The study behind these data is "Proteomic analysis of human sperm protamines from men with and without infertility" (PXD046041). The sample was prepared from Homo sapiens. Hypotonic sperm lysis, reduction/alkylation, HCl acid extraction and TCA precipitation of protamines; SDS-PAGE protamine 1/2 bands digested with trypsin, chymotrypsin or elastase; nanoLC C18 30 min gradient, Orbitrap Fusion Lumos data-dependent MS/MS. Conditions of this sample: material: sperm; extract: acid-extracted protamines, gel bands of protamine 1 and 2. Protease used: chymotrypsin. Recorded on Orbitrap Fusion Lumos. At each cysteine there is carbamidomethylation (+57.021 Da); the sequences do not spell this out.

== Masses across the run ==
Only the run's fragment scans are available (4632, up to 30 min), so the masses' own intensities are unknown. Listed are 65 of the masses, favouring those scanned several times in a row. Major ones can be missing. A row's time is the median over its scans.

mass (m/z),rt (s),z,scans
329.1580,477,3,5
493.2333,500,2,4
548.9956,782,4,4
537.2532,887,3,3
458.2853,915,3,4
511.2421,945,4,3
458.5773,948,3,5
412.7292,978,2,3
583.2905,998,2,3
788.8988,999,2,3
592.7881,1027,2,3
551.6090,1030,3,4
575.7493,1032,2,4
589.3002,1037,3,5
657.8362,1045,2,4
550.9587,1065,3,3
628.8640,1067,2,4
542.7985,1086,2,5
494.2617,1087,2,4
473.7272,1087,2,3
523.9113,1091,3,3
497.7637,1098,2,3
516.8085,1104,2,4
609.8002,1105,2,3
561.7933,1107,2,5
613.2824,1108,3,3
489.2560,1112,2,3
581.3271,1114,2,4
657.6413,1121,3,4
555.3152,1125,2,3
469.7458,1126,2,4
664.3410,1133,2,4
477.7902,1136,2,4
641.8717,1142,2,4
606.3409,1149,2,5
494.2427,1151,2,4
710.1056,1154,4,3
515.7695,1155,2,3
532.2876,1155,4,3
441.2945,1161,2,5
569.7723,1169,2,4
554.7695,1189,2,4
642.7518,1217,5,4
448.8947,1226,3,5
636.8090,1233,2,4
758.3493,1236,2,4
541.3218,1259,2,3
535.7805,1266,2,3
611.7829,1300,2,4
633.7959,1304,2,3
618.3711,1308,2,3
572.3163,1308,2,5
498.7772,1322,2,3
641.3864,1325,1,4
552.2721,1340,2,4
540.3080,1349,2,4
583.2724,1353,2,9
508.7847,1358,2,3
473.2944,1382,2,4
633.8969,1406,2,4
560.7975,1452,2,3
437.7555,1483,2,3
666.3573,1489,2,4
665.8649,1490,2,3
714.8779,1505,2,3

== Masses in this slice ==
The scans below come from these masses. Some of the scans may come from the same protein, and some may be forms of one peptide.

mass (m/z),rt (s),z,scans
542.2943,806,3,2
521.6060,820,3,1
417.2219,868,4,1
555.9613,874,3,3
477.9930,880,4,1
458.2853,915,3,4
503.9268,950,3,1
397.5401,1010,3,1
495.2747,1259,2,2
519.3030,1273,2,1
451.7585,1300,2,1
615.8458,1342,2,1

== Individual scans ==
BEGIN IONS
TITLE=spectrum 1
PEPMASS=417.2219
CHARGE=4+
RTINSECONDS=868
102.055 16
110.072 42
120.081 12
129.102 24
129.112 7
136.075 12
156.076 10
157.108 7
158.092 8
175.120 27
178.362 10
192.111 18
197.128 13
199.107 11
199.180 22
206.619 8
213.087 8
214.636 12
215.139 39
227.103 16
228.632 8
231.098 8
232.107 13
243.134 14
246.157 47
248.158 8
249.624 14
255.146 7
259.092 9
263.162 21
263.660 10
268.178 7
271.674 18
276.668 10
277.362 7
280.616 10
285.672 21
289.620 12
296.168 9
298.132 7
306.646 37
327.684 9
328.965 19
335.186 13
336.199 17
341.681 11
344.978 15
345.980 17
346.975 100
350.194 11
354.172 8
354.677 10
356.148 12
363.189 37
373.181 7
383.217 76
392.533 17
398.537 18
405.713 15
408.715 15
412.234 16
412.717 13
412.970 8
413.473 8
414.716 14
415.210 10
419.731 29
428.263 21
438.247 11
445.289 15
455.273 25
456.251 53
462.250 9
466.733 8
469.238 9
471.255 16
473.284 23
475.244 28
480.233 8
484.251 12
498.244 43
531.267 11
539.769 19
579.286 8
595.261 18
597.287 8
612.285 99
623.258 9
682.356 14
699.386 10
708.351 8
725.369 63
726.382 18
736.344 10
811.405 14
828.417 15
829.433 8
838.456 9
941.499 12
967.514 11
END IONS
Best match: KRTSPEELLNDHAR
Conf.: almost certain, 99%
Fragment annotation:
ion	m/z
E immonium	102.055
H immonium	110.072
R immonium	129.112
y1-18	157.108
y1-17	158.092
y1	175.120
y3^2	192.111
internal PE-28	199.107
internal EL-28	215.139
internal PE	227.103
b4-17^2	228.632
internal EE-28	231.098
internal EL	243.134
y2	246.157
y4^2	249.624
internal EE	259.092
b2-17	268.178
b5-18^2	276.668
b5^2	285.672
y5-17^2	298.132
y5^2	306.646
b6-17^2	341.681
b6^2	350.194
y6-17^2	354.677
internal PEE	356.148
y6^2	363.189
y3	383.217
y10^3	398.537
b7-18^2	405.713
p-18^4	412.717
p-17^4	412.970
b7^2	414.716
y7^2	419.731
a4	445.289
b4-18	455.273
b4-17	456.251
b8-18^2	462.250
b8^2	471.255
b4	473.284
y8-18^2	475.244
y4-18	480.233
y8^2	484.251
y4	498.244
y9-18^2	539.769
y5-17	595.261
y5	612.285
b6-17	682.356
b6	699.386
y6-17	708.351
y6	725.369
b7-17	811.405
b7	828.417
y7	838.456
b8	941.499

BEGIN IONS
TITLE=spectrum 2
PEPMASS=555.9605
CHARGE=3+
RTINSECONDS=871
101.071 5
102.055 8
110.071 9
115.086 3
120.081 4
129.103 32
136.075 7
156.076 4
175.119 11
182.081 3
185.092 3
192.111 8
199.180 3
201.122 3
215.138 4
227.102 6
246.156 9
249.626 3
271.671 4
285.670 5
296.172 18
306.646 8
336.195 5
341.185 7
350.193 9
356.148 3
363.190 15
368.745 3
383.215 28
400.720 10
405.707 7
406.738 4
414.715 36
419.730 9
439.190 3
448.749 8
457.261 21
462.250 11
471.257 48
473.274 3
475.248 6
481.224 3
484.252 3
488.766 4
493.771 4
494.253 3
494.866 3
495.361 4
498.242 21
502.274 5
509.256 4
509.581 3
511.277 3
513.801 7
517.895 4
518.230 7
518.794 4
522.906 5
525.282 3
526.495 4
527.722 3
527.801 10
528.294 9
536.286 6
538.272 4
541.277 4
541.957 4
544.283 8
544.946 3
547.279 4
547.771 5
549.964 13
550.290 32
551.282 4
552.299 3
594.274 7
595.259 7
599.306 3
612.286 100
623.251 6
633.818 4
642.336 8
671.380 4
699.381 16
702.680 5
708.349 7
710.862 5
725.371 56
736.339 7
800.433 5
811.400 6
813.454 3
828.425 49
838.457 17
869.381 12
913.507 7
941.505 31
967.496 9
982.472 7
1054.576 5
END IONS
The same neutral mass as scan 1, at another charge and at about the same time. Recurring here: that scan's y4^2, y5, y5^2, y6, y6^2, y7, y7^2 and y8^2.
Best match: KRTSPEELLNDHAR
Conf.: almost certain, 99%
Fragment annotation:
ion	m/z
E immonium	102.055
H immonium	110.071
y1	175.119
internal SP	185.092
y3^2	192.111
internal PE	227.102
y2	246.156
y4^2	249.626
b5^2	285.670
y5^2	306.646
b6-18^2	341.185
b6^2	350.193
internal PEE	356.148
y6^2	363.190
y3	383.215
b7-18^2	405.707
b7^2	414.715
y7^2	419.730
b8-18^2	462.250
b8^2	471.257
y8-18^2	475.248
y8^2	484.252
y4	498.242
b9-18^2	518.794
b9^2	527.801
p-18^3	549.964
p-17^3	550.290
y5-18	594.274
y5-17	595.259
y5	612.286
b11-17^2	633.818
b11^2	642.336
a6	671.380
b6	699.381
y6-17	708.349
b12^2	710.862
y6	725.371
b7-17	811.400
b7	828.425
y7	838.457
a8	913.507
b8	941.505
y8	967.496
b9	1054.576

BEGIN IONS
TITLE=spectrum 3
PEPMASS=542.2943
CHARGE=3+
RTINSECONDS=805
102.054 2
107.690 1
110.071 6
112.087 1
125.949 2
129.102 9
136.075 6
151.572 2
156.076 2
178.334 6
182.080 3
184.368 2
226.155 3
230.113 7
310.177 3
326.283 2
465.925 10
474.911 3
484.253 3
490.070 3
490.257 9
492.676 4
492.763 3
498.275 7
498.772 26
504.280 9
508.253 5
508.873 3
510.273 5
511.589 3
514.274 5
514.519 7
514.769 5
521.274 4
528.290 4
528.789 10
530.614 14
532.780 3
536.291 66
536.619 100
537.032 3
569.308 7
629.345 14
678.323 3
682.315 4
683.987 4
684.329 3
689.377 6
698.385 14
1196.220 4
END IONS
Best match: IRFPDRRDNPKPN
Conf.: more likely than not, 70%
Fragment annotation:
ion	m/z
R-17 immonium	112.087
internal PK	226.155
y2	230.113
y8-17^2	490.257
y8^2	498.772
b8^2	528.789
p-18^3	536.291
p-17^3	536.619
y5	569.308
b5	629.345
y6	684.329
b11-18^2	689.377
b11^2	698.385

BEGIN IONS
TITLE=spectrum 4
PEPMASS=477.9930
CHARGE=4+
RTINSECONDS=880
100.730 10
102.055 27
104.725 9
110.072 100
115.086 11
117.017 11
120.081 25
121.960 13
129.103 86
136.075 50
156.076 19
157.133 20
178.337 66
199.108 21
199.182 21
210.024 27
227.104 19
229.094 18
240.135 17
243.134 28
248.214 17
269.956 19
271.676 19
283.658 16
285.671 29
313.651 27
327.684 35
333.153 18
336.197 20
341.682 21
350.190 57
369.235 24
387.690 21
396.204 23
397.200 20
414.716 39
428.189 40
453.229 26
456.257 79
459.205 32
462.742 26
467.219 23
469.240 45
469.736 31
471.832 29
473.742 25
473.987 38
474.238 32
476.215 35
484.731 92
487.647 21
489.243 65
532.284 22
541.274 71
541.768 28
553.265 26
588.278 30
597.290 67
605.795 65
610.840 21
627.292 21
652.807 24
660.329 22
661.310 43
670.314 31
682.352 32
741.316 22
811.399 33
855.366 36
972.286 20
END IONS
Against scan 2, the neutral mass is about 243.08 Da heavier. Shared peaks include scan 2's b5^2, b6^2 and b7^2. Shifted by that mass, divided by the ion's charge: scan 2's y2 to 489.243 (y4 here), y3^2 to 313.651 (y5^2 here), y4 to 741.316 (y6 here), y5 to 855.366 (y7 here), y5^2 to 428.189 (y7^2 here).
Best match: KRTSPEELLNDHAREN
Conf.: almost certain, 99%
Fragment annotation:
ion	m/z
E immonium	102.055
H immonium	110.072
internal PE-28	199.108
internal PE	227.104
internal EL	243.134
b5^2	285.671
y5^2	313.651
b6-17^2	341.682
b6^2	350.190
b7^2	414.716
y7^2	428.189
b4-17	456.257
b8-17^2	462.742
p-17^4	473.742
b12^3	474.238
y8-17^2	476.215
y8^2	484.731
y4	489.243
y9^2	541.274
y10-17^2	597.290
y10^2	605.795
y11-18^2	661.310
y11^2	670.314
b6-17	682.352
y6	741.316
b7-17	811.399
y7	855.366

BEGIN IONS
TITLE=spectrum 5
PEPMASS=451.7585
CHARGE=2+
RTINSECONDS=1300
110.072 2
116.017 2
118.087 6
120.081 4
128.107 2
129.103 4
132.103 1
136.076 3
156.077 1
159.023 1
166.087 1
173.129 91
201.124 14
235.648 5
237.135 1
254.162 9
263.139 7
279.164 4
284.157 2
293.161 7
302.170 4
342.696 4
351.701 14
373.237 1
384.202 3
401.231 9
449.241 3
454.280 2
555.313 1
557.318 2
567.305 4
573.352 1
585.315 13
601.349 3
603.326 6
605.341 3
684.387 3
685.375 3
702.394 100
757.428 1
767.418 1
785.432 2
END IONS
Best match: SLPRFPSV
Conf.: almost certain, 99%
Fragment annotation:
ion	m/z
y1	118.087
F immonium	120.081
a2	173.129
b2	201.124
internal PR	254.162
y3	302.170
y6-18^2	342.696
y6^2	351.701
internal PRF	401.231
y4	449.241
b4	454.280
a5	573.352
internal PRFPS	585.315
b5	601.349
y5	605.341
y6-18	684.387
y6-17	685.375
y6	702.394
b7-18	767.418
b7	785.432

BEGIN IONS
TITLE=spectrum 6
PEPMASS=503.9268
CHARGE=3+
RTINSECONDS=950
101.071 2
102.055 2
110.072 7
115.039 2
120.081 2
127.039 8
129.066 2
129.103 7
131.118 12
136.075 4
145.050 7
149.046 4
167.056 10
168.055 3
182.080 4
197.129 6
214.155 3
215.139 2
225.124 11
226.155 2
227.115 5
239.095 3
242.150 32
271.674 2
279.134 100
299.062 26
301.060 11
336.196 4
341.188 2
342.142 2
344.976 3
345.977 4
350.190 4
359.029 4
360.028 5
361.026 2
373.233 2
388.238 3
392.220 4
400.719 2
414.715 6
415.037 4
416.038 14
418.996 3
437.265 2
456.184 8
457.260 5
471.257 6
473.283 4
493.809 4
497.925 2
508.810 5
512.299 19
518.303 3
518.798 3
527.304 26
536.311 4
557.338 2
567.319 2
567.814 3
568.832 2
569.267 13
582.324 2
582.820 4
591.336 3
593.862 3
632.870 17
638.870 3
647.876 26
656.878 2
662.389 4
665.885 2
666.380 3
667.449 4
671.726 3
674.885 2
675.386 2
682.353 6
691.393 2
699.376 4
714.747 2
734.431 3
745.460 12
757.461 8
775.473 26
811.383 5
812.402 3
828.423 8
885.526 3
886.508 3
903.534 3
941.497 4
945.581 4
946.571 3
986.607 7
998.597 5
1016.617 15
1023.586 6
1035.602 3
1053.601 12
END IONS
Compared with scan 1, the neutral mass is about 156.10 Da lighter. Recurring here: scan 1's b4, b6, b6^2, b7, b7^2, b8 and b8^2. Shifted by that mass: scan 1's y3 to 227.115 (y2 here), y4 to 342.142 (y3 here), y5 to 456.184 (y4 here), y6 to 569.267 (y5 here), y7 to 682.353 (y6 here).
Best match: KRTSPEELLNDHA
Conf.: highly likely, 90%
Fragment annotation:
ion	m/z
E immonium	102.055
H immonium	110.072
y2	227.115
b6-18^2	341.188
y3	342.142
b6^2	350.190
b7^2	414.715
y4	456.184
b8^2	471.257
b4	473.283
p-18^3	497.925
b9-18^2	518.798
y5	569.267
y6	682.353
b6	699.376
b7	828.423
b8	941.497

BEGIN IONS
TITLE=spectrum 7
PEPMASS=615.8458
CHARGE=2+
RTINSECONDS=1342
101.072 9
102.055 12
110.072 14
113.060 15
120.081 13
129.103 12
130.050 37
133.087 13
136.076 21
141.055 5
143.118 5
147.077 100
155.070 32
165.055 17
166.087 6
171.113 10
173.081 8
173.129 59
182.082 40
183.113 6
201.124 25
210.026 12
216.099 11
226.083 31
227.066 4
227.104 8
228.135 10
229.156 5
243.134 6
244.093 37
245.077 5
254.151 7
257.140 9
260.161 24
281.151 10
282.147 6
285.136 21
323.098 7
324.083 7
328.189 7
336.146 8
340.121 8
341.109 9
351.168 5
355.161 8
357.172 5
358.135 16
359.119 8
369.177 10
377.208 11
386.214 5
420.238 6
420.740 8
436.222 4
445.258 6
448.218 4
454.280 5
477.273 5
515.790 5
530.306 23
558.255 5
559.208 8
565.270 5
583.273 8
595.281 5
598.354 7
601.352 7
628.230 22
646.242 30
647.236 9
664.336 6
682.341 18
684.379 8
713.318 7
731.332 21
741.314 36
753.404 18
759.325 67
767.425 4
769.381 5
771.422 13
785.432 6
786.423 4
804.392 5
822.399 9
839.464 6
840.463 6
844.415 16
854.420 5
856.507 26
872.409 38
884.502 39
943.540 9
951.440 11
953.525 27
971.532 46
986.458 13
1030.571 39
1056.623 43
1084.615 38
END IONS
Compared with scan 5, this peptide measures about 328.17 Da heavier. Shared peaks include scan 5's b2, b4, b5 and b7. Shifted by that mass, divided by the ion's charge: scan 5's y6 to 1030.571 (y9 here), y6^2 to 515.790 (y9^2 here).
Best match: SLPRFPSVSLQ
Conf.: almost certain, 99%
Fragment annotation:
ion	m/z
Q immonium	101.072
F immonium	120.081
y1-17	130.050
y1	147.077
a2	173.129
b2-18	183.113
b2	201.124
y2-17	243.134
y2	260.161
b4	454.280
y9^2	515.790
b5	601.352
b7-18	767.425
b7	785.432
a8	856.507
b8	884.502
a9	943.540
b9-18	953.525
b9	971.532
y9	1030.571
a10	1056.623
b10	1084.615

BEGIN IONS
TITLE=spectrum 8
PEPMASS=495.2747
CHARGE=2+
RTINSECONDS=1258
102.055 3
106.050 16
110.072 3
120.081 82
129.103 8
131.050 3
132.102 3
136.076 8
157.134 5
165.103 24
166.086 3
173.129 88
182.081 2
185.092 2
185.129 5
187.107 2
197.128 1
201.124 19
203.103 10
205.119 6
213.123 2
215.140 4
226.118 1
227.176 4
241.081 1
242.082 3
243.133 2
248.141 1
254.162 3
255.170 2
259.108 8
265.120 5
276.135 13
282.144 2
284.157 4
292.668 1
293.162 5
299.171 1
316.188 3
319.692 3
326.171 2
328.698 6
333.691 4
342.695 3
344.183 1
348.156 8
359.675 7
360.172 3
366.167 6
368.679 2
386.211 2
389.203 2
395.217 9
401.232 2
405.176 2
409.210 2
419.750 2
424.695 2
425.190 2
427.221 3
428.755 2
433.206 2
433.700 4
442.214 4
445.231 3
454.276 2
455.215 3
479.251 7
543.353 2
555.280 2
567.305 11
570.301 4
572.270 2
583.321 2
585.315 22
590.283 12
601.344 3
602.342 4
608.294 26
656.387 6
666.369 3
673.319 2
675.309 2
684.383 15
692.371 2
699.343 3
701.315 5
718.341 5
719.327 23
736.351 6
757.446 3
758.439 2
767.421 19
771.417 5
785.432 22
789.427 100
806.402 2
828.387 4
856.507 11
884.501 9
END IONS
Relative to scan 5, the neutral mass is about 87.03 Da heavier. The peaks in common include that scan's b2, b4, b5 and b7. Shifted by that mass, divided by the ion's charge: scan 5's y1 to 205.119 (y2 here), y3 to 389.203 (y4 here), y5 to 692.371 (y6 here), y6 to 789.427 (y7 here), y6^2 to 395.217 (y7^2 here).
Best match: SLPRFPSVS
Conf.: almost certain, 99%
Fragment annotation:
ion	m/z
y1	106.050
F immonium	120.081
a2	173.129
internal PS	185.092
y2-18	187.107
b2	201.124
y2	205.119
internal PR	254.162
y7-18^2	386.211
y4	389.203
y7^2	395.217
internal PRF	401.232
b4	454.276
internal PRFPS	585.315
b5	601.344
internal PRFPSV	684.383
y6	692.371
b7-18	767.421
y7-18	771.417
b7	785.432
y7	789.427
a8	856.507
b8	884.501

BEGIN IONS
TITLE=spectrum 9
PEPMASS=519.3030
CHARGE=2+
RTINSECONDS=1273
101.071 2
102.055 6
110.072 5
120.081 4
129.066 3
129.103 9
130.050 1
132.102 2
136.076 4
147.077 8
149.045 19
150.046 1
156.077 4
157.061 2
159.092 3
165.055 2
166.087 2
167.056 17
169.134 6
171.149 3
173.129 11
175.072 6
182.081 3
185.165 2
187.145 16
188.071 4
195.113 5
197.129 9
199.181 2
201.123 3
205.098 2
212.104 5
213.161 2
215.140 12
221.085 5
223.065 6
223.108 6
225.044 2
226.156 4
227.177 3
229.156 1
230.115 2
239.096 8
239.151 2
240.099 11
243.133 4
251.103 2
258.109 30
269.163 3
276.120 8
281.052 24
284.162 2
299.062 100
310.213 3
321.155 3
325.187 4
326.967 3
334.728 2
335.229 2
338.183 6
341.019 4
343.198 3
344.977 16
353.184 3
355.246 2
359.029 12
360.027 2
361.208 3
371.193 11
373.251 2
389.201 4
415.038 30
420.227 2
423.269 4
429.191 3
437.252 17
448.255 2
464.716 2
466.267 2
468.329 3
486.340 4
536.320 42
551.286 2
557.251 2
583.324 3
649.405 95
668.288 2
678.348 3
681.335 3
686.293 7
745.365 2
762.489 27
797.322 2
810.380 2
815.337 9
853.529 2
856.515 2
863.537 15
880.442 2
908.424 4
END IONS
Best match: SSTILVVRY
Conf.: almost certain, 99%
Fragment annotation:
ion	m/z
Y immonium	136.076
a2	147.077
b2-18	157.061
b2	175.072
y1	182.081
b3-18	258.109
b3	276.120
y2-17	321.155
y2	338.183
internal VVR	355.246
a4	361.208
b4-18	371.193
b4	389.201
y3-17	420.227
y7-18^2	423.269
y3	437.252
internal LVVR	468.329
y4	536.320
y5	649.405
y6	762.489
y7	863.537

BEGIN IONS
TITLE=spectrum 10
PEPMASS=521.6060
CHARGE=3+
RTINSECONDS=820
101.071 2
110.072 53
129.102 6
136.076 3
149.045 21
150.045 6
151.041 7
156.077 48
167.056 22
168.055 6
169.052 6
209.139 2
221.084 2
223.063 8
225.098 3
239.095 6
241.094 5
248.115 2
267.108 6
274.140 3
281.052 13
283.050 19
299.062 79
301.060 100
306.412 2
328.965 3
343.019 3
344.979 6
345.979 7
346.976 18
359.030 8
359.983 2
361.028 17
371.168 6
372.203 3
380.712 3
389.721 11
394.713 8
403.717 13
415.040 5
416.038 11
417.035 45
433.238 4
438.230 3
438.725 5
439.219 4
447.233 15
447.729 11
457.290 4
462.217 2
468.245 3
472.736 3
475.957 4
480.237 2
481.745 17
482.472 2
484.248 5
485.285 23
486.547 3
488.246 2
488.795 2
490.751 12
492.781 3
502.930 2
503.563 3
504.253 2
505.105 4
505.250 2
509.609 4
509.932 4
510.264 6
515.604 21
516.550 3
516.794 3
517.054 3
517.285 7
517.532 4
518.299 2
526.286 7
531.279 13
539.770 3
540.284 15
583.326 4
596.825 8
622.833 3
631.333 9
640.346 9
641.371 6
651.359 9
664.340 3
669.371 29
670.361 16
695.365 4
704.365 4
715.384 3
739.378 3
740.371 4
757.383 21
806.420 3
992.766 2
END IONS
Best match: RSAGLPSHSSVISQH
Conf.: almost certain, 99%
Fragment annotation:
ion	m/z
Q immonium	101.071
H immonium	110.072
y1	156.077
internal SH	225.098
y2-17	267.108
internal SSV	274.140
y3	371.168
b4	372.203
b8-18^2	394.713
b8^2	403.717
b9-18^2	438.230
b9-17^2	438.725
y8-17^2	439.219
b9^2	447.233
y8^2	447.729
a5	457.290
b10-18^2	481.745
y4	484.248
b5	485.285
b10^2	490.751
p-18^3	515.604
b11-18^2	531.279
y10^2	539.770
b11^2	540.284
y5	583.326
b12^2	596.825
b13-18^2	631.333
b13^2	640.346
a7	641.371
b7-18	651.359
b7	669.371
y6	670.361
b14-18^2	695.365
b14^2	704.365
y7-18	739.378
y7-17	740.371
y7	757.383
b8	806.420

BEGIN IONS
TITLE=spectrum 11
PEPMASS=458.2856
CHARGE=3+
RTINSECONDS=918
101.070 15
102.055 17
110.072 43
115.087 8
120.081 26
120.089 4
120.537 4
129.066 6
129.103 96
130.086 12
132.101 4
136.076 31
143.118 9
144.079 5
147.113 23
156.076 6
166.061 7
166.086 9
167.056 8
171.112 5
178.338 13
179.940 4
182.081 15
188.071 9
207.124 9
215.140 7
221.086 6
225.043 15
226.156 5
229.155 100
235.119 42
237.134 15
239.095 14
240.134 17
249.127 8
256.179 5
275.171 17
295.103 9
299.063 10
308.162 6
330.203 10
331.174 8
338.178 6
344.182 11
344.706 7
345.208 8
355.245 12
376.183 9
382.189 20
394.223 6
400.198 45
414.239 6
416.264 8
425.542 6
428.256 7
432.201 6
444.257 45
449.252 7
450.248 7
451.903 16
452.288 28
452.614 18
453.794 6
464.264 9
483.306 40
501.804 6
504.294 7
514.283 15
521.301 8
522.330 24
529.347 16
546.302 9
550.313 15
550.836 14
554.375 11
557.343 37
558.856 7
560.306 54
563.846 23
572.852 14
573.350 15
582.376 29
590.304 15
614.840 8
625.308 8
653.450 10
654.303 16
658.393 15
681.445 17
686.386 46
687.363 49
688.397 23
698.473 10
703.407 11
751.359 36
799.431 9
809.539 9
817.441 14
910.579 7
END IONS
Best match: RVVQVVKPHTPL
Conf.: almost certain, 99%
Fragment annotation:
ion	m/z
Q immonium	101.070
H immonium	110.072
b2-17^2	120.081
y1	132.101
y2	229.155
b2	256.179
y3	330.203
b3	355.245
y4-18	449.252
p-18^3	452.288
p-17^3	452.614
b8^2	453.794
internal KPHT	464.264
b4	483.306
b9^2	522.330
y5-18	546.302
y10-17^2	550.836
a5	554.375
b10-18^2	563.846
b10^2	572.852
b10^2 M+1	573.350
b5	582.376
a6	653.450
b6	681.445
b7	809.539

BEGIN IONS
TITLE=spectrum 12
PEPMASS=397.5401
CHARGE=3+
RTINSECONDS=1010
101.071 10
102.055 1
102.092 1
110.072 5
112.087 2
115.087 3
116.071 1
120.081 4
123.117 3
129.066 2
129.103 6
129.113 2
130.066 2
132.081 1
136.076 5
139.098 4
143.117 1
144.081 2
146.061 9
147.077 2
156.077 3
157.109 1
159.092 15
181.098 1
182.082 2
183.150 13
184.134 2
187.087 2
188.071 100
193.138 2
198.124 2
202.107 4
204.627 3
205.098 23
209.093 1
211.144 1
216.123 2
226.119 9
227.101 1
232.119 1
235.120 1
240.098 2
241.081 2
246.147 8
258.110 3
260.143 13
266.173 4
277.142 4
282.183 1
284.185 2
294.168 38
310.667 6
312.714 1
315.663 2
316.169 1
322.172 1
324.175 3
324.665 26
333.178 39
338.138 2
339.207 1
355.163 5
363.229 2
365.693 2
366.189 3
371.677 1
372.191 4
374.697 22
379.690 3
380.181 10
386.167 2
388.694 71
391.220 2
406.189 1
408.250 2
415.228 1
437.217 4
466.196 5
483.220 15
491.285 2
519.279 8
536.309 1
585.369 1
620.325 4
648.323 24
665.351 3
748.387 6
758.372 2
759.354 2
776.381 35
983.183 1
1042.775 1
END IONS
Best match: RHPQEQPLW
Conf.: almost certain, 99%
Fragment annotation:
ion	m/z
Q immonium	101.071
E immonium	102.055
H immonium	110.072
R-17 immonium	112.087
a1	129.113
W immonium	159.092
internal PL-28	183.150
y1-18	187.087
internal PQ-28	198.124
y1	205.098
internal PL	211.144
internal PQ	226.119
internal HP	235.120
internal QE-18	240.098
internal QE	258.110
b4^2	260.143
a2	266.173
b2-17	277.142
b2	294.168
b5-18^2	315.663
b5^2	324.665
internal PQE	355.163
a3	363.229
b6-18^2	379.690
b6-17^2	380.181
internal QEQ	386.167
b6^2	388.694
b3	391.220
b7^2	437.217
internal PQEQ	483.220
a4	491.285
b4	519.279
a5	620.325
b5	648.323
a6	748.387
b6-18	758.372
b6-17	759.354
b6	776.381

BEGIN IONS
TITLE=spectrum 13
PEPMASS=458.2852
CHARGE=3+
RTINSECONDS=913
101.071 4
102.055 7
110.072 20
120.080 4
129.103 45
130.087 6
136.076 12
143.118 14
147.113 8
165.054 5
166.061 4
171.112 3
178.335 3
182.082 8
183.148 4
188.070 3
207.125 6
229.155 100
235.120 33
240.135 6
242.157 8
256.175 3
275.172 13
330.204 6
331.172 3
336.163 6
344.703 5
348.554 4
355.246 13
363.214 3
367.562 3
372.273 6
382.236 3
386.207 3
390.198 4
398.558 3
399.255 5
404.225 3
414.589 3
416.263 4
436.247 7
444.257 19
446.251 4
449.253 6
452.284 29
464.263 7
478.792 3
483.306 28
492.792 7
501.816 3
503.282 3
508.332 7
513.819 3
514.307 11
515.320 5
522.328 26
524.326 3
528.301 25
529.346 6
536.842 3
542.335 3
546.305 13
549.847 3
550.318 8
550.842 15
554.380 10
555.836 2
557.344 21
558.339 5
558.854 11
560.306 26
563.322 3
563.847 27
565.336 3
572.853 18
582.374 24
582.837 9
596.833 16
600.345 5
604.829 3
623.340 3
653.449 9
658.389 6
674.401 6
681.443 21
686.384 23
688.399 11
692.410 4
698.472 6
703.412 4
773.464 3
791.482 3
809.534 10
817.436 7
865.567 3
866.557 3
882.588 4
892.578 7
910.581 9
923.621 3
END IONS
The same precursor as scan 11 and at about the same time. Recurring here: scan 11's b4, b5, b6, b7, b9^2, b10^2, y2 and y3.
Best match: RVVQVVKPHTPL
Conf.: almost certain, 99%
Fragment annotation:
ion	m/z
Q immonium	101.071
H immonium	110.072
b2-17^2	120.080
y2	229.155
b4^2	242.157
b2	256.175
y3	330.204
b3	355.246
internal KPH	363.214
y4-18	449.253
p-18^3	452.284
internal KPHT	464.263
b4	483.306
b9-17^2	513.819
b9^2	522.328
y5-18	546.305
a5	554.380
b10-18^2	563.847
b10^2	572.853
b5	582.374
a6	653.449
y6-18	674.401
b6	681.443
y6	692.410
y7-18	773.464
y7	791.482
b7	809.534

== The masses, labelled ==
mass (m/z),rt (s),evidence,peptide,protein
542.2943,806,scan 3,IRFPDRRDNPKPN (uncertain),"KGD4, if the peptide is right"
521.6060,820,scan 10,RSAGLPSHSSVISQH,KGD4
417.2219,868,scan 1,KRTSPEELLNDHAR,SPANXB1 (or a close relative)
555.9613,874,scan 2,KRTSPEELLNDHAR,SPANXB1 (or a close relative)
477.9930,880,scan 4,KRTSPEELLNDHAREN,SPANXB1 (or a close relative)
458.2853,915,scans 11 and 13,RVVQVVKPHTPL,KGD4
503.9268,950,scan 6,KRTSPEELLNDHA,SPANXB1 (or a close relative)
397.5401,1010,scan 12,RHPQEQPLW,PRR4
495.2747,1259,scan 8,SLPRFPSVS,PRR4
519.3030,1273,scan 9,SSTILVVRY,SPANXB1 (or a close relative)
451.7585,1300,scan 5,SLPRFPSV,PRR4
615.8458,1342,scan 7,SLPRFPSVSLQ,PRR4

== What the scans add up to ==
- Scans 1, 2, 4, 6 and 9: 4 peptides of Sperm protein associated with the nucleus on the X chromosome B1 (SPANXB1, Q9NS25). These scans cover residues 53-61 and 66-81 of its 103 residues. Each could also come from a close relative.
- Scans 5, 7, 8 and 12: 4 peptides of Proline-rich protein 4 (PRR4, Q16378). These scans cover residues 103-113 and 126-134 of its 134 residues.
- Scans 10, 11 and 13: 2 peptides of Alpha-ketoglutarate dehydrogenase component 4 (KGD4, P82909). These scans cover residues 11-22 and 41-55 of its 103 residues. Scan 3 may belong here too.